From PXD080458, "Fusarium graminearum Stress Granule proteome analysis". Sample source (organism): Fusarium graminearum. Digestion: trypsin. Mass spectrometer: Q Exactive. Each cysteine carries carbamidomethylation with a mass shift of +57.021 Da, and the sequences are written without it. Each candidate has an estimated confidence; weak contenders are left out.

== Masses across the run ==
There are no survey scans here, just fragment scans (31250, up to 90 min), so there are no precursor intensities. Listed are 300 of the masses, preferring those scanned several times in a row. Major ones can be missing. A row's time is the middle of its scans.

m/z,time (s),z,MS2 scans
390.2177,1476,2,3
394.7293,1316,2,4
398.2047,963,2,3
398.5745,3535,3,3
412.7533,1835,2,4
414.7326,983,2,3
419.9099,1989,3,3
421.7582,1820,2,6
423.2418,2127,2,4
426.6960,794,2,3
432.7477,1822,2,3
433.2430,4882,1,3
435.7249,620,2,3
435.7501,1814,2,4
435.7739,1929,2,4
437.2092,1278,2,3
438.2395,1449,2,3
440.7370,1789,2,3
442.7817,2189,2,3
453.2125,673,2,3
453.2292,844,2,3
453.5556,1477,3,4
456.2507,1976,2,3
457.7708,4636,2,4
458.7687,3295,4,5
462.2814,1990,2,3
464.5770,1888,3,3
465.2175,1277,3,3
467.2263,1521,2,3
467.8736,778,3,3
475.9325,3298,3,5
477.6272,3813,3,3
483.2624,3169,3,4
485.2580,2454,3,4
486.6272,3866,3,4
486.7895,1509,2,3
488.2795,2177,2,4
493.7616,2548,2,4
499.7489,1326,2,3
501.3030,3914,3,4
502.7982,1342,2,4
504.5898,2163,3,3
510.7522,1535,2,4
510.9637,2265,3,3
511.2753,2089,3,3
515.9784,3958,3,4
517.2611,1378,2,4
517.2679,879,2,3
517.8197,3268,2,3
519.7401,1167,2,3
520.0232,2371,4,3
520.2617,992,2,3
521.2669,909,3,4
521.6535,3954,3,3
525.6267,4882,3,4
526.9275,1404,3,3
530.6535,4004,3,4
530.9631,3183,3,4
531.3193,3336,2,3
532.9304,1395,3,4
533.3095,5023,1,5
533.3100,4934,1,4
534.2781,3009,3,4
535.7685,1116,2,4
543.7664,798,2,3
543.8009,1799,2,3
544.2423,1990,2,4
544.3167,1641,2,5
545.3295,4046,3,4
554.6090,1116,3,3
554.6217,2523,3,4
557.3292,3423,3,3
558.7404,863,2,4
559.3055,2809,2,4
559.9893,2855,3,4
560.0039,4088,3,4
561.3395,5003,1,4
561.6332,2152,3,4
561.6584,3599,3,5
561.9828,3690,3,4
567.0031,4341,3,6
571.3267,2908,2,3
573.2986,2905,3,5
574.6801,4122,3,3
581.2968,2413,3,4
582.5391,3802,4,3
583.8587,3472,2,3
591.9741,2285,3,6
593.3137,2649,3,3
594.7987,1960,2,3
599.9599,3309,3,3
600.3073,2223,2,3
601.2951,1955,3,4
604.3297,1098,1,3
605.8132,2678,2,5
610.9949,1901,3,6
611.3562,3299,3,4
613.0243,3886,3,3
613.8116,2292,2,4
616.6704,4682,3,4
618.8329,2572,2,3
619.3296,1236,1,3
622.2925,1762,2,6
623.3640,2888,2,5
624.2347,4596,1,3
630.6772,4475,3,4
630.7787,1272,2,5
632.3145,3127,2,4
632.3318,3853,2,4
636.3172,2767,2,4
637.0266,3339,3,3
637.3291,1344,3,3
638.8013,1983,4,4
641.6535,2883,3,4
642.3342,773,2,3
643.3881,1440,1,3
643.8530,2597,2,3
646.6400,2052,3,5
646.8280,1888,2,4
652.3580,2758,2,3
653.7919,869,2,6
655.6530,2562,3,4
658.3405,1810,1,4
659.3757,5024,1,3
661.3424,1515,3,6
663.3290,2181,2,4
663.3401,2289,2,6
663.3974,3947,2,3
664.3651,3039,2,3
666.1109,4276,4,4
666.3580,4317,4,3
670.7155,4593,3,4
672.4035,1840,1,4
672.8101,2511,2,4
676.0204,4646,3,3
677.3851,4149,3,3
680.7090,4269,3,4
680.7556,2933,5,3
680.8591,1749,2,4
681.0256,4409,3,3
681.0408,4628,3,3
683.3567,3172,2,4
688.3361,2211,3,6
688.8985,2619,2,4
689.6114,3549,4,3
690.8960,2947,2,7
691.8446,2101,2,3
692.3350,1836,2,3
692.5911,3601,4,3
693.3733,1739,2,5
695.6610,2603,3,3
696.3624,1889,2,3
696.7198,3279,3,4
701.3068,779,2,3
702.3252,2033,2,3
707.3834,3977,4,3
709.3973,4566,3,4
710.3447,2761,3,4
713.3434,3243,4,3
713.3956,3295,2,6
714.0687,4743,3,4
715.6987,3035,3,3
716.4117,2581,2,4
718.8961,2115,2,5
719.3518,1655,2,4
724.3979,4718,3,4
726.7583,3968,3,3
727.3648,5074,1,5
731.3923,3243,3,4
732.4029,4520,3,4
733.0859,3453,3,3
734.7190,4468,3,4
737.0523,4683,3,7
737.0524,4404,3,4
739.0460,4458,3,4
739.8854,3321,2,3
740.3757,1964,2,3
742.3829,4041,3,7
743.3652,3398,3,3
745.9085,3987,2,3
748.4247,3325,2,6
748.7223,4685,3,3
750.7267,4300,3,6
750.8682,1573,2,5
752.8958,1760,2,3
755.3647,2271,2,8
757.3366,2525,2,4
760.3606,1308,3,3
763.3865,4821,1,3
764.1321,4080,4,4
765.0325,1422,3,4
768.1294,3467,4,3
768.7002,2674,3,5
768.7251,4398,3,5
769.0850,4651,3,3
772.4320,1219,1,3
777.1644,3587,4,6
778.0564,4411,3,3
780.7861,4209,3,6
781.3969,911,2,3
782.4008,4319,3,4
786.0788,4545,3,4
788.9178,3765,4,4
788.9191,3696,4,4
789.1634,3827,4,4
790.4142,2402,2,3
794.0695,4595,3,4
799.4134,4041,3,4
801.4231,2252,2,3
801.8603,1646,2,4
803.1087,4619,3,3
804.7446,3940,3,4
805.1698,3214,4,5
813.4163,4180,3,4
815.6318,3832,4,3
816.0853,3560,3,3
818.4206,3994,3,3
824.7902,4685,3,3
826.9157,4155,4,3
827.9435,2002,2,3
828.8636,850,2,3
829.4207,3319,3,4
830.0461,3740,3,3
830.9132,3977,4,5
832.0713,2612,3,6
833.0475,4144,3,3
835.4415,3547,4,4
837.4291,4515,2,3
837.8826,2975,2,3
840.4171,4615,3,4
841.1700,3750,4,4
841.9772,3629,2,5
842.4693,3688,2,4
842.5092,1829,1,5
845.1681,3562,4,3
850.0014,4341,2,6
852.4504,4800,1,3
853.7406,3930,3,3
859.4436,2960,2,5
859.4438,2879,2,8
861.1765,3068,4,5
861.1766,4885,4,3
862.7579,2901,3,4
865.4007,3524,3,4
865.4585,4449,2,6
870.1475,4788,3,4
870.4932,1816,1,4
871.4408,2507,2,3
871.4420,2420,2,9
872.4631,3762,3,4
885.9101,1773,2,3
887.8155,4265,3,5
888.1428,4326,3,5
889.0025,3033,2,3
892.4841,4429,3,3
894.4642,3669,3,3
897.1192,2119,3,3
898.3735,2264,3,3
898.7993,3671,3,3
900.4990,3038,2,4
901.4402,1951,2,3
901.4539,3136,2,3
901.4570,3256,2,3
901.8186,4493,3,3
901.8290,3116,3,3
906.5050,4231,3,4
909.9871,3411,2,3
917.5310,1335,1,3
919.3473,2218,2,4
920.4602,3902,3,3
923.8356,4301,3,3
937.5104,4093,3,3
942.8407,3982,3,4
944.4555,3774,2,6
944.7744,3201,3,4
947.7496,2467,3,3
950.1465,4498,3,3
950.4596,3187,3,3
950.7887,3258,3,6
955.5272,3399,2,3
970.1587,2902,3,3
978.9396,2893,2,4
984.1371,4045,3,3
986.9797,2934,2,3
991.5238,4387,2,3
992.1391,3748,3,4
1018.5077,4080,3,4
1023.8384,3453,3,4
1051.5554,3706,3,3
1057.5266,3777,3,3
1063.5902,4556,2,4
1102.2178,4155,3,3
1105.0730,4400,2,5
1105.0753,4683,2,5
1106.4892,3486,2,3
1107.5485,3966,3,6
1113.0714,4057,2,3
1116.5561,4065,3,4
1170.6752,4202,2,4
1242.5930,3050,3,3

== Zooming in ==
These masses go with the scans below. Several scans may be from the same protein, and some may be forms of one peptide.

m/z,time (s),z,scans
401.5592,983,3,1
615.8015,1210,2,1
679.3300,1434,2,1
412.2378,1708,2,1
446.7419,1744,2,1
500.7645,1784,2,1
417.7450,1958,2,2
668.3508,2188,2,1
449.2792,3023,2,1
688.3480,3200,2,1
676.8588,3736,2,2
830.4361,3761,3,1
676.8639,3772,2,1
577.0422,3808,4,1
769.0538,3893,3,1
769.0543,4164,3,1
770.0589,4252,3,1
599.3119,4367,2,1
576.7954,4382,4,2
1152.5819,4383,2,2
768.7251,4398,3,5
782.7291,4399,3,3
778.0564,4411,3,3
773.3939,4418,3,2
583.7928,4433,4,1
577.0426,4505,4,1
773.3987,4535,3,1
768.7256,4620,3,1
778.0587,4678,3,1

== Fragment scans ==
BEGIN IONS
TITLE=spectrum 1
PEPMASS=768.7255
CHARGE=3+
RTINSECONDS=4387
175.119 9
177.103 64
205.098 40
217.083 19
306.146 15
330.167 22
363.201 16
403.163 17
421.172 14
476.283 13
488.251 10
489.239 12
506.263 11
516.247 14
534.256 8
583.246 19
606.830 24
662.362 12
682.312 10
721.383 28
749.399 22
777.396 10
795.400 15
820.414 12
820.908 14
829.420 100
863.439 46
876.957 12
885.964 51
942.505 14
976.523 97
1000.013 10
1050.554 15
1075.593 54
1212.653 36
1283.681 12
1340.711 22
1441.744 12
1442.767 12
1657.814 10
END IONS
Candidate: GFTDLLSETGAHVLNSWLSTR
Probability: 0.99
Competing matches: none
From: Elongation factor 1-beta (FUG_LOCUS257877, A0A2H3FTD3, Gibberella zeae)
Annotated peaks: 175.119 -> y1, 363.201 -> y3, 476.283 -> y4, 662.362 -> y5, 749.399 -> y6, 863.439 -> y7, 976.523 -> y8, 1075.593 -> y9, 1212.653 -> y10, 606.830 -> y10^2+, 1283.681 -> y11, 1340.711 -> y12, 1657.814 -> y15, 829.420 -> y15^2+, 885.964 -> y16^2+, 942.505 -> y17^2+, 1000.013 -> y18^2+, 1050.554 -> y19^2+, 205.098 -> b2, 306.146 -> b3, 421.172 -> b4, 534.256 -> b5, 1441.744 -> b14, 721.383 -> b14^2+, 777.396 -> y14-NH3^2+, 820.414 -> y15-H2O^2+, 820.908 -> y15-NH3^2+, 876.957 -> y16-H2O^2+, 403.163 -> b4-H2O, 516.247 -> b5-H2O, 177.103 -> a2, 506.263 -> a5, 217.083 -> internal-TD, 330.167 -> internal-TDL, 488.251 -> internal-WLST

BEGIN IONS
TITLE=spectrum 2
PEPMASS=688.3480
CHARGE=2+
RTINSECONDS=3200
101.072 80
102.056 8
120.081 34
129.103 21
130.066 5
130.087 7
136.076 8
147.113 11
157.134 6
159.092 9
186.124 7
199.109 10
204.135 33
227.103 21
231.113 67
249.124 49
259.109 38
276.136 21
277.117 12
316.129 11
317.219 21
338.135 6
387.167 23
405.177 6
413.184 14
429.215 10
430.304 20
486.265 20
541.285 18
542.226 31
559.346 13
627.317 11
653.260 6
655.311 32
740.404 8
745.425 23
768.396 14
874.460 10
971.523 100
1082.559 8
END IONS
Candidate: EFQPEWELLGK
Probability: 0.99
Competing matches: none
From: Magnesium transporter protein 1 (FUG_LOCUS179155, A0A2H3H521, Gibberella zeae)
Annotated peaks: 147.113 -> y1, 204.135 -> y2, 317.219 -> y3, 430.304 -> y4, 559.346 -> y5, 745.425 -> y6, 971.523 -> y8, 486.265 -> y8^2+, 277.117 -> b2, 405.177 -> b3, 129.103 -> y1-H2O, 130.087 -> y1-NH3, 186.124 -> y2-H2O, 1082.559 -> y9-NH3, 541.285 -> y9-H2O^2+, 259.109 -> b2-H2O, 387.167 -> b3-H2O, 102.056 -> a1, 249.124 -> a2, 199.109 -> internal-PE-CO, 227.103 -> internal-PE, 276.136 -> internal-FQ, 316.129 -> internal-EW, 413.184 -> internal-PEW, 429.215 -> internal-WEL, 542.226 -> internal-PEWE, 655.311 -> internal-PEWEL, 768.396 -> internal-PEWELL, 101.072 -> imm Q, 120.081 -> imm F, 159.092 -> imm W

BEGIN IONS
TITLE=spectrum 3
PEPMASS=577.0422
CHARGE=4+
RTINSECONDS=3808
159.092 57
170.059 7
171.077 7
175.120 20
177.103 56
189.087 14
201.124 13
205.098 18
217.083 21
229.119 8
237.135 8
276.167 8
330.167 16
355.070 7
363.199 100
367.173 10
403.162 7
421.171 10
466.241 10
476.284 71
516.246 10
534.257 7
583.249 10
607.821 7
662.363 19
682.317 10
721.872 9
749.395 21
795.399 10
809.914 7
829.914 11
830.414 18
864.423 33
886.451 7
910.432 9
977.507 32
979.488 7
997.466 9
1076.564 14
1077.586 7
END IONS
Against scan 1, this peptide measures about 0.99 Da heavier. The peaks in common include that scan's b2, b4, b5, y1, y3, y4, y5 and y6. Moved by the same mass, divided by the ion's charge: scan 1's y7 to 864.423, y8 to 977.507, y15^2+ to 829.914, y16^2+ to 886.451.
Candidate: GFTDLLSETGAHVLN[+0.9840]SWLSTR
Probability: 0.99
Competing matches: none
From: Elongation factor 1-beta (FUG_LOCUS257877, A0A2H3FTD3, Gibberella zeae)
Annotated peaks: 175.120 -> y1, 276.167 -> y2, 363.199 -> y3, 476.284 -> y4, 662.363 -> y5, 749.395 -> y6, 864.423 -> y7, 977.507 -> y8, 721.872 -> y13^2+, 829.914 -> y15^2+, 886.451 -> y16^2+, 205.098 -> b2, 421.171 -> b4, 534.257 -> b5, 403.162 -> b4-H2O, 516.246 -> b5-H2O, 177.103 -> a2, 171.077 -> internal-ST-H2O, 189.087 -> internal-ST, 201.124 -> internal-LS, 217.083 -> internal-TD, 229.119 -> internal-DL, 237.135 -> internal-HV, 330.167 -> internal-TDL, 367.173 -> internal-TGAH, 159.092 -> imm W, 830.414 -> y15^2+ iso1

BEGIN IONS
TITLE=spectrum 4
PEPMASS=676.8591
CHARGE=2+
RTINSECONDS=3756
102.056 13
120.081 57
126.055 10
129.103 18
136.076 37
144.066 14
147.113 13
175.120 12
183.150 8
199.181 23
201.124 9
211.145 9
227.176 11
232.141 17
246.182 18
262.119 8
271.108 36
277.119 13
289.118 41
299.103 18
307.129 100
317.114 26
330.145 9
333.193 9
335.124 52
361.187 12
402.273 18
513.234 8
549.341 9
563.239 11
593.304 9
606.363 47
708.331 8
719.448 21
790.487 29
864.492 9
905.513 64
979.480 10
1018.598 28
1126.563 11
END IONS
Candidate: LLFGTLDFVDGR
Probability: 0.90
Competing matches: none
From: Magnesium transporter protein 1 (FUG_LOCUS179155, A0A2H3H521, Gibberella zeae)
Annotated peaks: 175.120 -> y1, 232.141 -> y2, 593.304 -> y5, 708.331 -> y6, 979.480 -> y9, 1126.563 -> y10, 227.176 -> b2, 330.145 -> y3-NH3, 199.181 -> a2, 120.081 -> imm F

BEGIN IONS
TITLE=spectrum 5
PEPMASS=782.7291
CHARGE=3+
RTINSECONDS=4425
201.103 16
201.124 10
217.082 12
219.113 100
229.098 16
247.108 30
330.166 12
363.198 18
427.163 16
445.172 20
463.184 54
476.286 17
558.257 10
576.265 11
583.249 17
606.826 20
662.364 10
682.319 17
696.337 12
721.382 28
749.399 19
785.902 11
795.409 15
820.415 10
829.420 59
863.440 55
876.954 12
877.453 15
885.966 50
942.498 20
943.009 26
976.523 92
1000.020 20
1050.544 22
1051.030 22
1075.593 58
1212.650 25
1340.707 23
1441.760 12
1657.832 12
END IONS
Relative to scan 1, this peptide measures about 42.01 Da heavier. The peaks in common include that scan's y10^2+, y12, y15, y15^2+, y16^2+, y17^2+, y18^2+ and y19^2+. Shifted by that mass: that scan's b2 to 247.108, b4 to 463.184, b5 to 576.265.
Candidate: [+42.0106]-GFTDLLSETGAHVLNSWLSTR
Probability: 0.99
Competing matches: none
From: Elongation factor 1-beta (FUG_LOCUS257877, A0A2H3FTD3, Gibberella zeae)
Annotated peaks: 363.198 -> y3, 476.286 -> y4, 662.364 -> y5, 749.399 -> y6, 863.440 -> y7, 976.523 -> y8, 1075.593 -> y9, 1212.650 -> y10, 606.826 -> y10^2+, 1340.707 -> y12, 1441.760 -> y13, 721.382 -> y13^2+, 785.902 -> y14^2+, 1657.832 -> y15, 829.420 -> y15^2+, 885.966 -> y16^2+, 942.498 -> y17^2+, 1000.020 -> y18^2+, 1050.544 -> y19^2+, 247.108 -> b2, 463.184 -> b4, 576.265 -> b5, 820.415 -> y15-H2O^2+, 876.954 -> y16-H2O^2+, 877.453 -> y16-NH3^2+, 229.098 -> b2-H2O, 445.172 -> b4-H2O, 558.257 -> b5-H2O, 219.113 -> a2, 201.124 -> internal-LS, 217.082 -> internal-TD, 330.166 -> internal-TDL

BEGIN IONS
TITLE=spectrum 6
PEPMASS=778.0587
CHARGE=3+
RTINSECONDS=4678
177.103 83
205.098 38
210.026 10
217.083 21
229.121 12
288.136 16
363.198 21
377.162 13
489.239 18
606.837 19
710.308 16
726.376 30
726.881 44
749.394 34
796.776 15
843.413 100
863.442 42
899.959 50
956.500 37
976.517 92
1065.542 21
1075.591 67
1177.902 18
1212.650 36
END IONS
Against scan 1, the neutral mass is about 28.00 Da heavier. Recurring here: that scan's b2, y3, y6, y7, y8, y9 and y10. Moved by the same mass, divided by the ion's charge: that scan's y15^2+ to 843.413, y16^2+ to 899.959, y17^2+ to 956.500.
Candidate: GFTDLLS[+27.9949]ETGAHVLNSWLSTR
Probability: 0.65
Competing matches: GFTDLLSET[+27.9949]GAHVLNSWLSTR (0.20); another sequence or form (0.15)
The site of the modification is ambiguous.
From: Elongation factor 1-beta (FUG_LOCUS257877, A0A2H3FTD3, Gibberella zeae)
Annotated peaks, taking the likeliest candidate: 363.198 -> y3, 749.394 -> y6, 863.442 -> y7, 976.517 -> y8, 1075.591 -> y9, 1212.650 -> y10, 843.413 -> y15^2+, 899.959 -> y16^2+, 956.500 -> y17^2+, 205.098 -> b2, 288.136 -> b3-H2O, 177.103 -> a2, 217.083 -> internal-TD, 229.121 -> internal-DL

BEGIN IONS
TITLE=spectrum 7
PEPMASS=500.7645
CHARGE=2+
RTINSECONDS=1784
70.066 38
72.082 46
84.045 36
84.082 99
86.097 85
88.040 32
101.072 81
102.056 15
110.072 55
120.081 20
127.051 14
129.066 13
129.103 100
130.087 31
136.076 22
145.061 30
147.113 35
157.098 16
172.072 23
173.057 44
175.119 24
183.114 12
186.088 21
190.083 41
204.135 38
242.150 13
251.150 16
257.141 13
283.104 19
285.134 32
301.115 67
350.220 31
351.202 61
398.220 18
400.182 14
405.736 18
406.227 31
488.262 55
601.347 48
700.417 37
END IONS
Candidate: DGQVLHFGK
Probability: 0.99
Competing matches: none
From: Alanyl-transfer RNA synthetases family profile domain-containing protein (FUG_LOCUS144981, A0A2H3GA52, Gibberella zeae)
Annotated peaks: 147.113 -> y1, 204.135 -> y2, 351.202 -> y3, 488.262 -> y4, 601.347 -> y5, 700.417 -> y6, 173.057 -> b2, 301.115 -> b3, 400.182 -> b4, 129.103 -> y1-H2O, 130.087 -> y1-NH3, 406.227 -> y7-NH3^2+, 283.104 -> b3-H2O, 88.040 -> a1, 145.061 -> a2, 186.088 -> internal-GQ, 251.150 -> internal-LH, 257.141 -> internal-HF-CO, 285.134 -> internal-HF, 350.220 -> internal-VLH, 398.220 -> internal-LHF, 72.082 -> imm V, 84.045 -> imm Q-NH3, 84.082 -> imm K-NH3, 86.097 -> imm L/I, 101.072 -> imm Q, 110.072 -> imm H, 120.081 -> imm F

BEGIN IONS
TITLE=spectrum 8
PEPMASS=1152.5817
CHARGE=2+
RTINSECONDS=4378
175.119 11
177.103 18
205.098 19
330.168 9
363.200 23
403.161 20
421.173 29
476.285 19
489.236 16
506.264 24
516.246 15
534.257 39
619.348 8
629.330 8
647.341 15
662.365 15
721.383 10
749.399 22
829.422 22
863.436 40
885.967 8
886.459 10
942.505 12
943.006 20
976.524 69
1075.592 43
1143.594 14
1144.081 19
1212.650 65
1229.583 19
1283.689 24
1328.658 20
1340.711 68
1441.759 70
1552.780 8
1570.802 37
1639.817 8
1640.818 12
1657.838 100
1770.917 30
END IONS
Same neutral mass as scan 1, in a different charge state and at about the same time. Shared peaks include scan 1's y9, y10, y11, y12, y15, y15^2+, y16^2+ and y17^2+.
Candidate: GFTDLLSETGAHVLNSWLSTR
Probability: 0.99
Competing matches: none
From: Elongation factor 1-beta (FUG_LOCUS257877, A0A2H3FTD3, Gibberella zeae)
Annotated peaks: 175.119 -> y1, 363.200 -> y3, 476.285 -> y4, 662.365 -> y5, 749.399 -> y6, 863.436 -> y7, 976.524 -> y8, 1075.592 -> y9, 1212.650 -> y10, 1283.689 -> y11, 1340.711 -> y12, 1570.802 -> y14, 1657.838 -> y15, 829.422 -> y15^2+, 1770.917 -> y16, 885.967 -> y16^2+, 942.505 -> y17^2+, 205.098 -> b2, 421.173 -> b4, 534.257 -> b5, 647.341 -> b6, 1229.583 -> b12, 1328.658 -> b13, 1552.780 -> y14-H2O, 1639.817 -> y15-H2O, 1640.818 -> y15-NH3, 403.161 -> b4-H2O, 516.246 -> b5-H2O, 629.330 -> b6-H2O, 177.103 -> a2, 506.264 -> a5, 619.348 -> a6, 1144.081 -> prec-NH3^2+, 330.168 -> internal-TDL, 943.006 -> y17^2+ iso1

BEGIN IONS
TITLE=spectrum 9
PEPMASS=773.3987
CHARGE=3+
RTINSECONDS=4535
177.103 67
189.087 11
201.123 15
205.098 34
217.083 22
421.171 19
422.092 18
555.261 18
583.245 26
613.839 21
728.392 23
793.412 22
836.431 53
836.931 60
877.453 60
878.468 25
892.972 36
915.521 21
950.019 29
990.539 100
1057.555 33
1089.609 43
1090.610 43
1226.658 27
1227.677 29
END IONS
Candidate: GFTDLLSETGAHVLNSWLSTR[+14.0157]
Probability: 0.35
Competing matches: another sequence or form (0.65)
From: Elongation factor 1-beta (FUG_LOCUS257877, A0A2H3FTD3, Gibberella zeae), if the peptide is right
Annotated peaks: 877.453 -> y7, 990.539 -> y8, 1089.609 -> y9, 613.839 -> y10^2+, 728.392 -> y13^2+, 836.431 -> y15^2+, 892.972 -> y16^2+, 1057.555 -> y19^2+, 205.098 -> b2, 421.171 -> b4, 177.103 -> a2, 189.087 -> internal-ST, 201.123 -> internal-LS, 217.083 -> internal-TD, 836.931 -> y15^2+ iso1, 1090.610 -> y9 iso1

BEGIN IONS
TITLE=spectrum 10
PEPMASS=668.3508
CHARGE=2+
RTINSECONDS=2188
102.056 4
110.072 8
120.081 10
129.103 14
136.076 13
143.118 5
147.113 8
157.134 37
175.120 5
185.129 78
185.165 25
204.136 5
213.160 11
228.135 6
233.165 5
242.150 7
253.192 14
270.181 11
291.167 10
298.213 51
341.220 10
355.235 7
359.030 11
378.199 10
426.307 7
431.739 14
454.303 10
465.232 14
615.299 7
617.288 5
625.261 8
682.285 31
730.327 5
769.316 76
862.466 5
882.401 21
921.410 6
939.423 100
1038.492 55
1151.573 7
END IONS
Candidate: ALIVGISGCSSSGK
Probability: 0.99
Competing matches: none
From: Nicotinamide riboside kinase 1 (FUG_LOCUS72897, A0A2H3GC86, Gibberella zeae)
Annotated peaks: 147.113 -> y1, 204.136 -> y2, 291.167 -> y3, 378.199 -> y4, 465.232 -> y5, 625.261 -> y6, 682.285 -> y7, 769.316 -> y8, 882.401 -> y9, 939.423 -> y10, 1038.492 -> y11, 1151.573 -> y12, 185.129 -> b2, 298.213 -> b3, 454.303 -> b5, 129.103 -> y1-H2O, 921.410 -> y10-H2O, 157.134 -> a2, 426.307 -> a5, 185.165 -> internal-IV-CO, 213.160 -> internal-IV, 270.181 -> internal-IVG

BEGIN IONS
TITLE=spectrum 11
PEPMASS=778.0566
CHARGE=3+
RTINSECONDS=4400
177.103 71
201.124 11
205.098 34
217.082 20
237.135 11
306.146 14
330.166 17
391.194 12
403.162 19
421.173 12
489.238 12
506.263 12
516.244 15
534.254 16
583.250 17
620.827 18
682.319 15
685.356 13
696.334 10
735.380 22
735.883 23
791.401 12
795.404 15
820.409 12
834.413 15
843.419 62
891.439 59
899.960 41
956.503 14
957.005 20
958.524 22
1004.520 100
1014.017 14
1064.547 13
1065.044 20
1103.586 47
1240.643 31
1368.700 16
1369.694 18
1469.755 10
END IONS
Against scan 1, this peptide measures about 27.99 Da heavier. The peaks in common include that scan's b2, b3, b4 and b5. Shifted by that mass: that scan's y3 to 391.194, y7 to 891.439, y8 to 1004.520, y9 to 1103.586, y10 to 1240.643.
Candidate: GFTDLLSETGAHVLNSWLS[+27.9949]TR
Probability: 0.65
Competing matches: GFTDLLSETGAHVLNSWLST[+27.9949]R (0.20); another sequence or form (0.15)
The site of the modification is ambiguous.
From: Elongation factor 1-beta (FUG_LOCUS257877, A0A2H3FTD3, Gibberella zeae)
Annotated peaks, taking the likeliest candidate: 391.194 -> y3, 891.439 -> y7, 1004.520 -> y8, 1103.586 -> y9, 1240.643 -> y10, 620.827 -> y10^2+, 1368.700 -> y12, 1469.755 -> y13, 735.380 -> y13^2+, 843.419 -> y15^2+, 899.960 -> y16^2+, 956.503 -> y17^2+, 1014.017 -> y18^2+, 1064.547 -> y19^2+, 205.098 -> b2, 306.146 -> b3, 421.173 -> b4, 534.254 -> b5, 834.413 -> y15-H2O^2+, 403.162 -> b4-H2O, 516.244 -> b5-H2O, 177.103 -> a2, 506.263 -> a5, 201.124 -> internal-LS, 217.082 -> internal-TD, 237.135 -> internal-HV, 330.166 -> internal-TDL, 735.883 -> y13^2+ iso1, 957.005 -> y17^2+ iso1, 1065.044 -> y19^2+ iso1, 1369.694 -> y12 iso1

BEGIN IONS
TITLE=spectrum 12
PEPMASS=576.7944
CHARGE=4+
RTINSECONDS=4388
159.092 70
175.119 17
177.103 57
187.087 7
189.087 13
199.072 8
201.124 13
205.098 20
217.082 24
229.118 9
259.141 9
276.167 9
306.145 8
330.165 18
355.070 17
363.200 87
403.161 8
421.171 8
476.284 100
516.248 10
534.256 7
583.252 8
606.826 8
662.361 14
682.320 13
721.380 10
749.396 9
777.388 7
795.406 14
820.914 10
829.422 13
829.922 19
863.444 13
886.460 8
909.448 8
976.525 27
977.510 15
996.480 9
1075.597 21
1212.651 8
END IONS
Same neutral mass as scan 8, at another charge and at about the same time. Shared peaks include scan 8's y4, y5, y6, y7, y8, y9, y10 and y15^2+.
Candidate: GFTDLLSETGAHVLNSWLSTR
Probability: 0.99
Competing matches: none
From: Elongation factor 1-beta (FUG_LOCUS257877, A0A2H3FTD3, Gibberella zeae)
Annotated peaks: 175.119 -> y1, 276.167 -> y2, 363.200 -> y3, 476.284 -> y4, 662.361 -> y5, 749.396 -> y6, 863.444 -> y7, 976.525 -> y8, 1075.597 -> y9, 1212.651 -> y10, 606.826 -> y10^2+, 829.422 -> y15^2+, 205.098 -> b2, 306.145 -> b3, 421.171 -> b4, 534.256 -> b5, 721.380 -> b14^2+, 259.141 -> y2-NH3, 777.388 -> y14-NH3^2+, 820.914 -> y15-NH3^2+, 187.087 -> b2-H2O, 403.161 -> b4-H2O, 516.248 -> b5-H2O, 177.103 -> a2, 189.087 -> internal-ST, 199.072 -> internal-TD-H2O, 201.124 -> internal-LS, 217.082 -> internal-TD, 229.118 -> internal-DL, 330.165 -> internal-TDL, 159.092 -> imm W, 829.922 -> y15^2+ iso1

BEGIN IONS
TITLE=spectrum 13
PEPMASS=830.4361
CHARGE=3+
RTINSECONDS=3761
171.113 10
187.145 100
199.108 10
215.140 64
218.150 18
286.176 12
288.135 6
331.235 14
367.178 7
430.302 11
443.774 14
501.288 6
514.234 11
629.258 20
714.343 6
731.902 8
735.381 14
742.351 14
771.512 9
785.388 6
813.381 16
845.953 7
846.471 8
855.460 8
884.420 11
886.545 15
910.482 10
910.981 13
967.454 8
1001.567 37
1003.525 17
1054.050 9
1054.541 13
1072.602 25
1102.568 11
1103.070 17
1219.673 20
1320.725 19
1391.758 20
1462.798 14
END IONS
Candidate: no reliable match

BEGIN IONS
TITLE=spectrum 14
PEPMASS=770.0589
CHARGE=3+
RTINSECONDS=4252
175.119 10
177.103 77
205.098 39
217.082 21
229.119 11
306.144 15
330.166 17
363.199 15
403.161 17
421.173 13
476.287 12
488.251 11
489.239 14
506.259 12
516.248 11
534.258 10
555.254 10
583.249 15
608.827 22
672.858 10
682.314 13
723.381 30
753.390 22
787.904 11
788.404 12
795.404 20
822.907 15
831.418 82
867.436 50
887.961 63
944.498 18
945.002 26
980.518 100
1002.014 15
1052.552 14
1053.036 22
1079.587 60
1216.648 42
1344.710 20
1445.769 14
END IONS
Against scan 1, the neutral mass is about 4.00 Da heavier. The peaks in common include that scan's b2, b3, b4, b5, y1, y3 and y4. Shifted by that mass: scan 1's y6 to 753.390, y7 to 867.436, y8 to 980.518, y9 to 1079.587, y10 to 1216.648.
Candidate: GFTDLLSETGAHVLNSW[+3.9949]LSTR
Probability: 0.90
Competing matches: none
From: Elongation factor 1-beta (FUG_LOCUS257877, A0A2H3FTD3, Gibberella zeae)
Annotated peaks: 175.119 -> y1, 363.199 -> y3, 476.287 -> y4, 753.390 -> y6, 867.436 -> y7, 980.518 -> y8, 1079.587 -> y9, 1216.648 -> y10, 608.827 -> y10^2+, 1344.710 -> y12, 672.858 -> y12^2+, 1445.769 -> y13, 723.381 -> y13^2+, 787.904 -> y14^2+, 831.418 -> y15^2+, 887.961 -> y16^2+, 944.498 -> y17^2+, 1002.014 -> y18^2+, 1052.552 -> y19^2+, 205.098 -> b2, 306.144 -> b3, 421.173 -> b4, 534.258 -> b5, 822.907 -> y15-NH3^2+, 403.161 -> b4-H2O, 516.248 -> b5-H2O, 177.103 -> a2, 506.259 -> a5, 217.082 -> internal-TD, 229.119 -> internal-DL, 330.166 -> internal-TDL, 788.404 -> y14^2+ iso1, 945.002 -> y17^2+ iso1

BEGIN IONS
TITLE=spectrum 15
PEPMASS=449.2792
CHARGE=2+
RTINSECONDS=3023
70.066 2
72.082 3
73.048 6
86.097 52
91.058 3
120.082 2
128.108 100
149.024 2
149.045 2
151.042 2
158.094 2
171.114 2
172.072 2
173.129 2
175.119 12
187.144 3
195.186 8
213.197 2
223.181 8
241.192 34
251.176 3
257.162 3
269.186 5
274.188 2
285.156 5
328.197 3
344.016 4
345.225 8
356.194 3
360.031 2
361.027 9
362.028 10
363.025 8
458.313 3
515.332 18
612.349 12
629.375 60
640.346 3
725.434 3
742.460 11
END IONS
Candidate: none found

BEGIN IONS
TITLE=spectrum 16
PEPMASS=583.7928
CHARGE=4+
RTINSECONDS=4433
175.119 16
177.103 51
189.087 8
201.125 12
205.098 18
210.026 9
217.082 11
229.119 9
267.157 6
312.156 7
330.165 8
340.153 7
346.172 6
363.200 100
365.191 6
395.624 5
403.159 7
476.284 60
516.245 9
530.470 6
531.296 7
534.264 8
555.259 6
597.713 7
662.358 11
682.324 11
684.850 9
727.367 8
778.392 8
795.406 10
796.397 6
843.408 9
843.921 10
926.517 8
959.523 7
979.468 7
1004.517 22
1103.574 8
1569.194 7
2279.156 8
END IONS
Compared with scan 1, this peptide measures about 27.99 Da heavier. Recurring here: that scan's b2, y1, y3, y4 and y5. Moved by the same mass, divided by the ion's charge: scan 1's y8 to 1004.517, y9 to 1103.574, y15^2+ to 843.408.
Candidate: GFTDLLSETGAHVLNS[+27.9949]WLSTR
Probability: 0.90
Competing matches: none
From: Elongation factor 1-beta (FUG_LOCUS257877, A0A2H3FTD3, Gibberella zeae)
Annotated peaks: 175.119 -> y1, 363.200 -> y3, 476.284 -> y4, 662.358 -> y5, 1004.517 -> y8, 1103.574 -> y9, 684.850 -> y12^2+, 843.408 -> y15^2+, 205.098 -> b2, 778.392 -> b15^2+, 346.172 -> y3-NH3, 403.159 -> b4-H2O, 516.245 -> b5-H2O, 177.103 -> a2, 189.087 -> internal-ST, 201.125 -> internal-LS, 217.082 -> internal-TD, 229.119 -> internal-DL, 312.156 -> internal-TDL-H2O, 330.165 -> internal-TDL, 365.191 -> internal-GAHV

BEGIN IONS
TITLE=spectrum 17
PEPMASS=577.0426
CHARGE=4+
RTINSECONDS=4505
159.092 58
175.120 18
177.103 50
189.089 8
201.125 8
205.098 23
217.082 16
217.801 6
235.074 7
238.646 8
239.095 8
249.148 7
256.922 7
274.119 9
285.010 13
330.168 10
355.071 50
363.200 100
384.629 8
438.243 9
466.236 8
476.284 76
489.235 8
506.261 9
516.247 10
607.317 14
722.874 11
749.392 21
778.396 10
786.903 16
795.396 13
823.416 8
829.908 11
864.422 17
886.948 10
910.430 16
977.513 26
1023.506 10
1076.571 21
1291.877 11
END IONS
The same precursor as scan 3, but 12 min later. Recurring here: scan 3's b2, y1, y3, y4, y6, y7, y8 and y15^2+.
Candidate: GFTDLLSETGAHVLN[+0.9840]SWLSTR
Probability: 0.99
Competing matches: none
From: Elongation factor 1-beta (FUG_LOCUS257877, A0A2H3FTD3, Gibberella zeae)
Annotated peaks: 175.120 -> y1, 363.200 -> y3, 476.284 -> y4, 238.646 -> y4^2+, 749.392 -> y6, 864.422 -> y7, 977.513 -> y8, 1076.571 -> y9, 607.317 -> y10^2+, 829.908 -> y15^2+, 205.098 -> b2, 516.247 -> b5-H2O, 177.103 -> a2, 189.089 -> internal-ST, 201.125 -> internal-LS, 217.082 -> internal-TD, 274.119 -> internal-SW, 330.168 -> internal-TDL, 159.092 -> imm W

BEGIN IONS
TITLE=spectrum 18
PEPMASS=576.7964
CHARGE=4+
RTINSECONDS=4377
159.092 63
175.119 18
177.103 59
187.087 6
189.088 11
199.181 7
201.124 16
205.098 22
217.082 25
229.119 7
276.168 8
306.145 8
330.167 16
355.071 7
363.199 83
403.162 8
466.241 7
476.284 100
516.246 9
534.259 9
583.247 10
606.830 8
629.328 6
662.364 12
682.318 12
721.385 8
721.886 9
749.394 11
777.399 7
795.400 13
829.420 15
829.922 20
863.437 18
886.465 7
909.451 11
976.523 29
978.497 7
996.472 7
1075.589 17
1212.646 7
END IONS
The same neutral mass as scan 1, in a different charge state and at about the same time. Shared peaks include that scan's y5, y6, y7, y8, y9, y10, y10^2+ and y15^2+.
Candidate: GFTDLLSETGAHVLNSWLSTR
Probability: 0.99
Competing matches: none
From: Elongation factor 1-beta (FUG_LOCUS257877, A0A2H3FTD3, Gibberella zeae)
Annotated peaks: 175.119 -> y1, 276.168 -> y2, 363.199 -> y3, 476.284 -> y4, 662.364 -> y5, 749.394 -> y6, 863.437 -> y7, 976.523 -> y8, 1075.589 -> y9, 1212.646 -> y10, 606.830 -> y10^2+, 721.385 -> y13^2+, 829.420 -> y15^2+, 205.098 -> b2, 306.145 -> b3, 534.259 -> b5, 187.087 -> b2-H2O, 403.162 -> b4-H2O, 516.246 -> b5-H2O, 629.328 -> b6-H2O, 177.103 -> a2, 189.088 -> internal-ST, 201.124 -> internal-LS, 217.082 -> internal-TD, 229.119 -> internal-DL, 330.167 -> internal-TDL, 159.092 -> imm W, 721.886 -> y13^2+ iso1, 829.922 -> y15^2+ iso1

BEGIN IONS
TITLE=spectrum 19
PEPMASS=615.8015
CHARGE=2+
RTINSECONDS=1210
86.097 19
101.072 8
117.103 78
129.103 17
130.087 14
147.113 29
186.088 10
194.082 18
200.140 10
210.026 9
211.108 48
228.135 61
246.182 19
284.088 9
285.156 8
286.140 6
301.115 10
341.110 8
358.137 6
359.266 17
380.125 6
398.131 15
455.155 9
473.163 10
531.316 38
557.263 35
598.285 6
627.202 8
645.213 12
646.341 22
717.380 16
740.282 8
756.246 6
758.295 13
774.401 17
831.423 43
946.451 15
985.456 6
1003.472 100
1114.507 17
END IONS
Candidate: VQGDGGADGDIVK
Probability: 0.99
Competing matches: none
From: Nicotinamide riboside kinase 1 (FUG_LOCUS72897, A0A2H3GC86, Gibberella zeae)
Annotated peaks: 147.113 -> y1, 246.182 -> y2, 359.266 -> y3, 531.316 -> y5, 646.341 -> y6, 717.380 -> y7, 774.401 -> y8, 831.423 -> y9, 946.451 -> y10, 1003.472 -> y11, 228.135 -> b2, 285.156 -> b3, 129.103 -> y1-H2O, 130.087 -> y1-NH3, 985.456 -> y11-H2O, 1114.507 -> y12-NH3, 557.263 -> y12-H2O^2+, 211.108 -> b2-NH3, 740.282 -> b9-NH3, 200.140 -> a2, 186.088 -> internal-QG, 286.140 -> internal-GDI, 301.115 -> internal-QGD, 358.137 -> internal-QGDG, 86.097 -> imm L/I, 101.072 -> imm Q

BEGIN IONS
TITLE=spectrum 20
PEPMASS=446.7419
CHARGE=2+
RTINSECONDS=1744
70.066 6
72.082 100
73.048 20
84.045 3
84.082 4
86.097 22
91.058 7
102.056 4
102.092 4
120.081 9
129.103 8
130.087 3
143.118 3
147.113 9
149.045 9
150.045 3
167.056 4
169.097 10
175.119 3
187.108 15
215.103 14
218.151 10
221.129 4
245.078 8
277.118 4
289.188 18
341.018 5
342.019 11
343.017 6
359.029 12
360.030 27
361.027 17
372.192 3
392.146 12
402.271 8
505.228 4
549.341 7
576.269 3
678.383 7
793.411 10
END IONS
Candidate: VDEFIAAK
Probability: 0.99
Competing matches: none
From: Alanyl-transfer RNA synthetases family profile domain-containing protein (FUG_LOCUS144981, A0A2H3GA52, Gibberella zeae)
Annotated peaks: 147.113 -> y1, 218.151 -> y2, 289.188 -> y3, 402.271 -> y4, 549.341 -> y5, 678.383 -> y6, 793.411 -> y7, 215.103 -> b2, 129.103 -> y1-H2O, 130.087 -> y1-NH3, 187.108 -> a2, 245.078 -> internal-DE, 277.118 -> internal-EF, 392.146 -> internal-DEF, 505.228 -> internal-DEFI, 72.082 -> imm V, 84.045 -> imm E-H2O, 84.082 -> imm K-NH3, 86.097 -> imm L/I, 102.056 -> imm E, 120.081 -> imm F

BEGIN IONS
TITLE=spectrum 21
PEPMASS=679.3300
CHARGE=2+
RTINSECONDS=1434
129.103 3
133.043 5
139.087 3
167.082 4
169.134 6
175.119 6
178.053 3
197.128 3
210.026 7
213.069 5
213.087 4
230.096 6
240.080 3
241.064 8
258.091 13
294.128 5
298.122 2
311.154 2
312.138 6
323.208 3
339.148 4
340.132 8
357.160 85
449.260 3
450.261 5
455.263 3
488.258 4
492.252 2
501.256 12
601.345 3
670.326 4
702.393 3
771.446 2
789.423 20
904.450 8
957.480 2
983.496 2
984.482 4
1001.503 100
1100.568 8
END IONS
Candidate: CPVPDSTINAQR
Probability: 0.99
Competing matches: none
From: Nicotinamide riboside kinase 1 (FUG_LOCUS72897, A0A2H3GC86, Gibberella zeae)
Annotated peaks: 175.119 -> y1, 488.258 -> y4, 601.345 -> y5, 702.393 -> y6, 789.423 -> y7, 904.450 -> y8, 1001.503 -> y9, 501.256 -> y9^2+, 1100.568 -> y10, 258.091 -> b2, 357.160 -> b3, 983.496 -> y9-H2O, 984.482 -> y9-NH3, 492.252 -> y9-H2O^2+, 240.080 -> b2-H2O, 339.148 -> b3-H2O, 133.043 -> a1, 230.096 -> a2, 670.326 -> prec-H2O^2+, 169.134 -> internal-PV-CO, 197.128 -> internal-PV, 213.087 -> internal-PD

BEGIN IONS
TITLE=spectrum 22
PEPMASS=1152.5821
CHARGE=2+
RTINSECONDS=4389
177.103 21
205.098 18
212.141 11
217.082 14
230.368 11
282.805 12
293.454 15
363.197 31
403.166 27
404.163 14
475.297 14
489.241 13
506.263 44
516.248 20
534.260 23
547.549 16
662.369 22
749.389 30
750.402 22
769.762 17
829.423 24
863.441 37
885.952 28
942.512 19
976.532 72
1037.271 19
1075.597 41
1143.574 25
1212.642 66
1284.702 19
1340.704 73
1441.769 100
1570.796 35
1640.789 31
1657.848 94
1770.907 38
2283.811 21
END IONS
Same precursor as scan 8 and at about the same time. Shared peaks include scan 8's y10, y12, y14, y15, y15^2+, y16, y16^2+ and y17^2+.
Candidate: GFTDLLSETGAHVLNSWLSTR
Probability: 0.99
Competing matches: none
From: Elongation factor 1-beta (FUG_LOCUS257877, A0A2H3FTD3, Gibberella zeae)
Annotated peaks: 363.197 -> y3, 662.369 -> y5, 749.389 -> y6, 863.441 -> y7, 976.532 -> y8, 1075.597 -> y9, 1212.642 -> y10, 1340.704 -> y12, 1441.769 -> y13, 1570.796 -> y14, 1657.848 -> y15, 829.423 -> y15^2+, 1770.907 -> y16, 885.952 -> y16^2+, 942.512 -> y17^2+, 205.098 -> b2, 534.260 -> b5, 1640.789 -> y15-NH3, 403.166 -> b4-H2O, 516.248 -> b5-H2O, 177.103 -> a2, 506.263 -> a5, 1143.574 -> prec-H2O^2+, 217.082 -> internal-TD

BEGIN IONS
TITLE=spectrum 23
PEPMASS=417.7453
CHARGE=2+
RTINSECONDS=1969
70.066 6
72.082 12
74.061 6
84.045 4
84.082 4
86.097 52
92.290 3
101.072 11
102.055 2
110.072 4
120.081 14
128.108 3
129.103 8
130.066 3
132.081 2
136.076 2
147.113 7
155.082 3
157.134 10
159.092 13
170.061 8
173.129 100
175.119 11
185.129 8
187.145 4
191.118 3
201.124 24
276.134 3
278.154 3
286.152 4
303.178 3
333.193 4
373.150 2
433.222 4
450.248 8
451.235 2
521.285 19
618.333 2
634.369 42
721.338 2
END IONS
Candidate: TVLAFQR
Probability: 0.99
Competing matches: none
From: Alanyl-transfer RNA synthetases family profile domain-containing protein (FUG_LOCUS144981, A0A2H3GA52, Gibberella zeae)
Annotated peaks: 175.119 -> y1, 303.178 -> y2, 450.248 -> y3, 521.285 -> y4, 634.369 -> y5, 201.124 -> b2, 286.152 -> y2-NH3, 433.222 -> y3-NH3, 74.061 -> a1, 173.129 -> a2, 157.134 -> internal-LA-CO, 185.129 -> internal-LA, 276.134 -> internal-FQ, 72.082 -> imm V, 84.045 -> imm Q-NH3, 86.097 -> imm L/I, 101.072 -> imm Q, 120.081 -> imm F

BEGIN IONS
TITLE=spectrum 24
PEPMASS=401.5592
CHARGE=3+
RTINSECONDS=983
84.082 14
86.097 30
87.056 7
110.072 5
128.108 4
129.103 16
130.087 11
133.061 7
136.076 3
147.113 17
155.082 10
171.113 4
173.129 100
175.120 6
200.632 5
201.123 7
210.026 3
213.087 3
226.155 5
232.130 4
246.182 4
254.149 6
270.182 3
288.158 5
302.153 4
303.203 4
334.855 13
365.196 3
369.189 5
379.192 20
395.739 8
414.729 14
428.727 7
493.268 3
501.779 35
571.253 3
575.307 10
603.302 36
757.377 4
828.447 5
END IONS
Candidate: SLPDRPHPGVK
Probability: 0.99
Competing matches: none
From: Magnesium transporter protein 1 (FUG_LOCUS179155, A0A2H3H521, Gibberella zeae)
Annotated peaks: 147.113 -> y1, 246.182 -> y2, 303.203 -> y3, 200.632 -> y4^2+, 395.739 -> y7^2+, 501.779 -> y9^2+, 334.855 -> y9^3+, 201.123 -> b2, 129.103 -> y1-H2O, 130.087 -> y1-NH3, 493.268 -> y9-NH3^2+, 173.129 -> a2, 270.182 -> a3, 155.082 -> internal-PG, 213.087 -> internal-PD, 254.149 -> internal-PGV, 369.189 -> internal-PDR, 603.302 -> internal-PDRPH, 84.082 -> imm K-NH3, 86.097 -> imm L/I, 110.072 -> imm H

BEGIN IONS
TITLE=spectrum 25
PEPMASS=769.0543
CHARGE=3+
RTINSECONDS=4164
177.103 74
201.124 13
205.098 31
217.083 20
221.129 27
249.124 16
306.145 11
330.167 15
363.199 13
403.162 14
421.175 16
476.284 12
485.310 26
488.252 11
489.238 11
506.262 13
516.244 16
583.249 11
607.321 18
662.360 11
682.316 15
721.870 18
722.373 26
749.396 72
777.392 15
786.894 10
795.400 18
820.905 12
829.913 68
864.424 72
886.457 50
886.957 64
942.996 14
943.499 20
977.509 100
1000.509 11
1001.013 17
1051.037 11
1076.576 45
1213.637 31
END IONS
Same neutral mass as scan 17, in a different charge state, but 6 min earlier. The peaks in common include that scan's y3, y4, y6, y7, y8, y9, y10^2+ and y15^2+.
Candidate: GFTDLLSETGAHVLN[+0.9840]SWLSTR
Probability: 0.99
Competing matches: none
From: Elongation factor 1-beta (FUG_LOCUS257877, A0A2H3FTD3, Gibberella zeae)
Annotated peaks: 363.199 -> y3, 476.284 -> y4, 662.360 -> y5, 749.396 -> y6, 864.424 -> y7, 977.509 -> y8, 1076.576 -> y9, 1213.637 -> y10, 607.321 -> y10^2+, 721.870 -> y13^2+, 829.913 -> y15^2+, 886.457 -> y16^2+, 942.996 -> y17^2+, 1000.509 -> y18^2+, 1051.037 -> y19^2+, 205.098 -> b2, 306.145 -> b3, 421.175 -> b4, 777.392 -> y14-H2O^2+, 820.905 -> y15-H2O^2+, 403.162 -> b4-H2O, 516.244 -> b5-H2O, 177.103 -> a2, 201.124 -> internal-LS, 217.083 -> internal-TD, 221.129 -> internal-FT-CO, 249.124 -> internal-FT, 330.167 -> internal-TDL, 488.252 -> internal-WLST, 722.373 -> y13^2+ iso1, 886.957 -> y16^2+ iso1, 943.499 -> y17^2+ iso1, 1001.013 -> y18^2+ iso1

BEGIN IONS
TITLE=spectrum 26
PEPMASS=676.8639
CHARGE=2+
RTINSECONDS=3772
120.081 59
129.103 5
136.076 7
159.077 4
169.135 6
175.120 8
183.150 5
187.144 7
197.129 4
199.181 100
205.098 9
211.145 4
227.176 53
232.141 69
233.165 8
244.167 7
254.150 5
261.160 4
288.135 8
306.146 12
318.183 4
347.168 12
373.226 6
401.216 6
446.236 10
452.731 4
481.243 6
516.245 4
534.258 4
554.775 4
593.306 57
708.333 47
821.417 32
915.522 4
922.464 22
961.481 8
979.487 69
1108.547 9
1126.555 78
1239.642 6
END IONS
Same precursor as scan 4 and at about the same time. Shared peaks include that scan's b2, y1, y2, y5, y6, y9 and y10.
Candidate: LLFGTLDFVDGR
Probability: 0.99
Competing matches: none
From: Magnesium transporter protein 1 (FUG_LOCUS179155, A0A2H3H521, Gibberella zeae)
Annotated peaks: 175.120 -> y1, 232.141 -> y2, 347.168 -> y3, 446.236 -> y4, 593.306 -> y5, 708.333 -> y6, 821.417 -> y7, 922.464 -> y8, 979.487 -> y9, 1126.555 -> y10, 1239.642 -> y11, 227.176 -> b2, 452.731 -> y8-H2O^2+, 961.481 -> y9-H2O, 481.243 -> y9-H2O^2+, 1108.547 -> y10-H2O, 554.775 -> y10-H2O^2+, 199.181 -> a2, 159.077 -> internal-GT, 205.098 -> internal-FG, 233.165 -> internal-LF-CO, 261.160 -> internal-LF, 288.135 -> internal-FGT-H2O, 306.146 -> internal-FGT, 318.183 -> internal-LFG, 120.081 -> imm F

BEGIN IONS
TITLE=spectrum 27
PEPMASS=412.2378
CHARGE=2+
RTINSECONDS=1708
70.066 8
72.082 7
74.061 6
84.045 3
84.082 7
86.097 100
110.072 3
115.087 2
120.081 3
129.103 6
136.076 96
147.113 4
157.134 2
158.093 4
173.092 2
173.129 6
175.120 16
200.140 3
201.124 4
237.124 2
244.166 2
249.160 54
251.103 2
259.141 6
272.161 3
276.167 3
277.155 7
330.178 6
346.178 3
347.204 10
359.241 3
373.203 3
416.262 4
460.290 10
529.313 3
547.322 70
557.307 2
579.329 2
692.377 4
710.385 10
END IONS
Candidate: LYSLATR
Probability: 0.99
Competing matches: none
From: Alanyl-transfer RNA synthetases family profile domain-containing protein (FUG_LOCUS144981, A0A2H3GA52, Gibberella zeae)
Annotated peaks: 175.120 -> y1, 276.167 -> y2, 347.204 -> y3, 460.290 -> y4, 547.322 -> y5, 710.385 -> y6, 277.155 -> b2, 158.093 -> y1-NH3, 330.178 -> y3-NH3, 529.313 -> y5-H2O, 692.377 -> y6-H2O, 346.178 -> b3-H2O, 249.160 -> a2, 173.092 -> internal-AT, 173.129 -> internal-SL-CO, 201.124 -> internal-SL, 251.103 -> internal-YS, 272.161 -> internal-SLA, 74.061 -> imm T, 86.097 -> imm L/I, 136.076 -> imm Y

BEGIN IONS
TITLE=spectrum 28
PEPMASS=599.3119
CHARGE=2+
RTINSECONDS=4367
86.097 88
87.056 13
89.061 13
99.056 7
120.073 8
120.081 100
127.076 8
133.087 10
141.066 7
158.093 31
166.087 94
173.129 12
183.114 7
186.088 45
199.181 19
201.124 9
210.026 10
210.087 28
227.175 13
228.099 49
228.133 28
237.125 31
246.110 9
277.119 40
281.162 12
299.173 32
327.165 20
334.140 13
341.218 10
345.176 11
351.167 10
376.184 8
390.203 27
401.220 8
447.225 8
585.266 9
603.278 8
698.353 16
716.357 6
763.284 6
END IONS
Candidate: unidentified

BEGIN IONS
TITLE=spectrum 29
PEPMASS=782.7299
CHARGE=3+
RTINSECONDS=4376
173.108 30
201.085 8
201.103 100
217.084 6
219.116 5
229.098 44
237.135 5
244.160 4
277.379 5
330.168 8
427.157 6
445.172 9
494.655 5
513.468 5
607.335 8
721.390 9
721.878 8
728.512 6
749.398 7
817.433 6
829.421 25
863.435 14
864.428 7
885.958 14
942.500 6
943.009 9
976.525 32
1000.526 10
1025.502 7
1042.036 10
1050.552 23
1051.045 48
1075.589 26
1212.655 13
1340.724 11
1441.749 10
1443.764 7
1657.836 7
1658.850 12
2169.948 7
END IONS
The same precursor as scan 5. Recurring here: that scan's y12, y13, y13^2+, y15, y15^2+, y16^2+, y17^2+ and y19^2+.
Candidate: [+42.0106]-GFTDLLSETGAHVLNSWLSTR
Probability: 0.99
Competing matches: none
From: Elongation factor 1-beta (FUG_LOCUS257877, A0A2H3FTD3, Gibberella zeae)
Annotated peaks: 749.398 -> y6, 863.435 -> y7, 976.525 -> y8, 1075.589 -> y9, 1212.655 -> y10, 1340.724 -> y12, 1441.749 -> y13, 721.390 -> y13^2+, 1657.836 -> y15, 829.421 -> y15^2+, 885.958 -> y16^2+, 942.500 -> y17^2+, 1050.552 -> y19^2+, 1042.036 -> y19-NH3^2+, 229.098 -> b2-H2O, 445.172 -> b4-H2O, 219.116 -> a2, 217.084 -> internal-TD, 237.135 -> internal-HV, 330.168 -> internal-TDL, 943.009 -> y17^2+ iso1, 1051.045 -> y19^2+ iso1, 1658.850 -> y15 iso1

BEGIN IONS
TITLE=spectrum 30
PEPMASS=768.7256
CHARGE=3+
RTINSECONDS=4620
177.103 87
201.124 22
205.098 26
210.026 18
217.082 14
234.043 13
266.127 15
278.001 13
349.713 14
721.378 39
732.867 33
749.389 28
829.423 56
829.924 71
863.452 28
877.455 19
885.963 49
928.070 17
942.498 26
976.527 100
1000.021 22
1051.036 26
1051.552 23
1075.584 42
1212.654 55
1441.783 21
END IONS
The same precursor as scan 1, but 4 min later. The peaks in common include that scan's y7, y8, y9, y10, y15^2+, y16^2+, y17^2+ and y18^2+.
Candidate: GFTDLLSETGAHVLNSWLSTR
Probability: 0.99
Competing matches: none
From: Elongation factor 1-beta (FUG_LOCUS257877, A0A2H3FTD3, Gibberella zeae)
Annotated peaks: 749.389 -> y6, 863.452 -> y7, 976.527 -> y8, 1075.584 -> y9, 1212.654 -> y10, 1441.783 -> y13, 829.423 -> y15^2+, 885.963 -> y16^2+, 942.498 -> y17^2+, 1000.021 -> y18^2+, 205.098 -> b2, 721.378 -> b14^2+, 877.455 -> y16-NH3^2+, 177.103 -> a2, 201.124 -> internal-LS, 217.082 -> internal-TD, 266.127 -> internal-GAH, 829.924 -> y15^2+ iso1

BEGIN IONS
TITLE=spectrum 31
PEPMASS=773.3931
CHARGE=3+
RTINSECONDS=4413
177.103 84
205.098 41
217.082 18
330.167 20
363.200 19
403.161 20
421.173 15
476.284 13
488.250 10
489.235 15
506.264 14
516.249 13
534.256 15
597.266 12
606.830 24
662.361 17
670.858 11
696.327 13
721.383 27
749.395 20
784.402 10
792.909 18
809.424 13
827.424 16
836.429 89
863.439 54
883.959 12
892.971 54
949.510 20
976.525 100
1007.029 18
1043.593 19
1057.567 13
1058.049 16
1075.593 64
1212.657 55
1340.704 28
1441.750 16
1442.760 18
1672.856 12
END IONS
Relative to scan 18, this peptide measures about 14.00 Da heavier. Shared peaks include scan 18's y5, y6, y7, y8, y9, y10, y10^2+ and y13^2+. Shifted by that mass, divided by the ion's charge: that scan's y15^2+ to 836.429.
Candidate: GFTDLLSE[+14.0157]TGAHVLNSWLSTR
Probability: 0.90
Competing matches: none
From: Elongation factor 1-beta (FUG_LOCUS257877, A0A2H3FTD3, Gibberella zeae)
Annotated peaks: 363.200 -> y3, 476.284 -> y4, 662.361 -> y5, 749.395 -> y6, 863.439 -> y7, 976.525 -> y8, 1075.593 -> y9, 1212.657 -> y10, 606.830 -> y10^2+, 1340.704 -> y12, 670.858 -> y12^2+, 1441.750 -> y13, 721.383 -> y13^2+, 792.909 -> y14^2+, 836.429 -> y15^2+, 892.971 -> y16^2+, 949.510 -> y17^2+, 1007.029 -> y18^2+, 205.098 -> b2, 421.173 -> b4, 534.256 -> b5, 784.402 -> y14-NH3^2+, 827.424 -> y15-H2O^2+, 883.959 -> y16-H2O^2+, 403.161 -> b4-H2O, 516.249 -> b5-H2O, 177.103 -> a2, 506.264 -> a5, 217.082 -> internal-TD, 330.167 -> internal-TDL, 488.250 -> internal-WLST, 1442.760 -> y13 iso1

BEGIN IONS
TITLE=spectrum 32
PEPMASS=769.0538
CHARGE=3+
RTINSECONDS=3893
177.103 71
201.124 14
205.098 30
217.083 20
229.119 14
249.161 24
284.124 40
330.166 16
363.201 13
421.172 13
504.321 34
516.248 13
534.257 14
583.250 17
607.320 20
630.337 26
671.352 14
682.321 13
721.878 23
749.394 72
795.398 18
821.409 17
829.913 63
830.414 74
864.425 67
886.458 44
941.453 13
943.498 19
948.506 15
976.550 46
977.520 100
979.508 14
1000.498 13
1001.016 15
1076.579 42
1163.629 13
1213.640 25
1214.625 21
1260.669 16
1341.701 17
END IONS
Same neutral mass as scan 3, at another charge. Shared peaks include that scan's b5, y3, y6, y7, y8, y13^2+, y15^2+ and y16^2+.
Candidate: GFTDLLSETGAHVLN[+0.9840]SWLSTR
Probability: 0.99
Competing matches: none
From: Elongation factor 1-beta (FUG_LOCUS257877, A0A2H3FTD3, Gibberella zeae)
Annotated peaks: 363.201 -> y3, 749.394 -> y6, 864.425 -> y7, 977.520 -> y8, 1076.579 -> y9, 1213.640 -> y10, 607.320 -> y10^2+, 1341.701 -> y12, 671.352 -> y12^2+, 721.878 -> y13^2+, 829.913 -> y15^2+, 886.458 -> y16^2+, 1000.498 -> y18^2+, 205.098 -> b2, 421.172 -> b4, 534.257 -> b5, 821.409 -> y15-NH3^2+, 516.248 -> b5-H2O, 177.103 -> a2, 201.124 -> internal-LS, 217.083 -> internal-TD, 229.119 -> internal-DL, 330.166 -> internal-TDL, 830.414 -> y15^2+ iso1

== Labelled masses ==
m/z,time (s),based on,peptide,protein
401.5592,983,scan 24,SLPDRPHPGVK,Magnesium transporter protein 1 (A0A2H3H521)
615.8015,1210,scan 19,VQGDGGADGDIVK,Nicotinamide riboside kinase 1 (A0A2H3GC86)
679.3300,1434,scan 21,CPVPDSTINAQR,Nicotinamide riboside kinase 1 (A0A2H3GC86)
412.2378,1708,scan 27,LYSLATR,Alanyl-transfer RNA synthetases family profile domain-containing protein (A0A2H3GA52)
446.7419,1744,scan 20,VDEFIAAK,Alanyl-transfer RNA synthetases family profile domain-containing protein (A0A2H3GA52)
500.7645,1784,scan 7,DGQVLHFGK,Alanyl-transfer RNA synthetases family profile domain-containing protein (A0A2H3GA52)
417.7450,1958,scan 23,TVLAFQR,Alanyl-transfer RNA synthetases family profile domain-containing protein (A0A2H3GA52)
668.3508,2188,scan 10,ALIVGISGCSSSGK,Nicotinamide riboside kinase 1 (A0A2H3GC86)
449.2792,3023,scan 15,unknown,-
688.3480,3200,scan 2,EFQPEWELLGK,Magnesium transporter protein 1 (A0A2H3H521)
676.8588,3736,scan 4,LLFGTLDFVDGR,Magnesium transporter protein 1 (A0A2H3H521)
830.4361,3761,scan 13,unknown,-
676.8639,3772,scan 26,LLFGTLDFVDGR,Magnesium transporter protein 1 (A0A2H3H521)
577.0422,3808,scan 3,GFTDLLSETGAHVLN[+0.9840]SWLSTR,Elongation factor 1-beta (A0A2H3FTD3)
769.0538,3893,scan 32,GFTDLLSETGAHVLN[+0.9840]SWLSTR,Elongation factor 1-beta (A0A2H3FTD3)
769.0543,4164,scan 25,GFTDLLSETGAHVLN[+0.9840]SWLSTR,Elongation factor 1-beta (A0A2H3FTD3)
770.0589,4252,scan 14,GFTDLLSETGAHVLNSW[+3.9949]LSTR,Elongation factor 1-beta (A0A2H3FTD3)
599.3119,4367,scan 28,unknown,-
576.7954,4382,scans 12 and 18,GFTDLLSETGAHVLNSWLSTR,Elongation factor 1-beta (A0A2H3FTD3)
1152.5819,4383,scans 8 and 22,GFTDLLSETGAHVLNSWLSTR,Elongation factor 1-beta (A0A2H3FTD3)
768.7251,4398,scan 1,GFTDLLSETGAHVLNSWLSTR,Elongation factor 1-beta (A0A2H3FTD3)
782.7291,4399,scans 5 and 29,[+42.0106]-GFTDLLSETGAHVLNSWLSTR,Elongation factor 1-beta (A0A2H3FTD3)
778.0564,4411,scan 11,GFTDLLSETGAHVLNSWLS[+27.9949]TR (site uncertain),Elongation factor 1-beta (A0A2H3FTD3)
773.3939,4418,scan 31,GFTDLLSE[+14.0157]TGAHVLNSWLSTR,Elongation factor 1-beta (A0A2H3FTD3)
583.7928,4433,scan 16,GFTDLLSETGAHVLNS[+27.9949]WLSTR,Elongation factor 1-beta (A0A2H3FTD3)
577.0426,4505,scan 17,GFTDLLSETGAHVLN[+0.9840]SWLSTR,Elongation factor 1-beta (A0A2H3FTD3)
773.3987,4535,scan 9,GFTDLLSETGAHVLNSWLSTR[+14.0157] (only a guess),"Elongation factor 1-beta (A0A2H3FTD3), if the peptide is right"
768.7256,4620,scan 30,GFTDLLSETGAHVLNSWLSTR,Elongation factor 1-beta (A0A2H3FTD3)
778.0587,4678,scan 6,GFTDLLS[+27.9949]ETGAHVLNSWLSTR (site uncertain),Elongation factor 1-beta (A0A2H3FTD3)

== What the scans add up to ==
- Scans 2, 4, 24 and 26: 3 peptides of Magnesium transporter protein 1 (FUG_LOCUS179155, A0A2H3H521, Gibberella zeae). These scans cover residues 77-87, 100-111 and 164-174 of its 329 residues.
- Scans 7, 20, 23 and 27: 4 peptides of Alanyl-transfer RNA synthetases family profile domain-containing protein (FUG_LOCUS144981, A0A2H3GA52, Gibberella zeae). These scans cover residues 7-13, 17-23, 92-100 and 182-189 of its 269 residues.
- Scans 10, 19 and 21: 3 peptides of Nicotinamide riboside kinase 1 (FUG_LOCUS72897, A0A2H3GC86, Gibberella zeae). These scans cover residues 6-19, 97-108 and 221-233 of its 250 residues.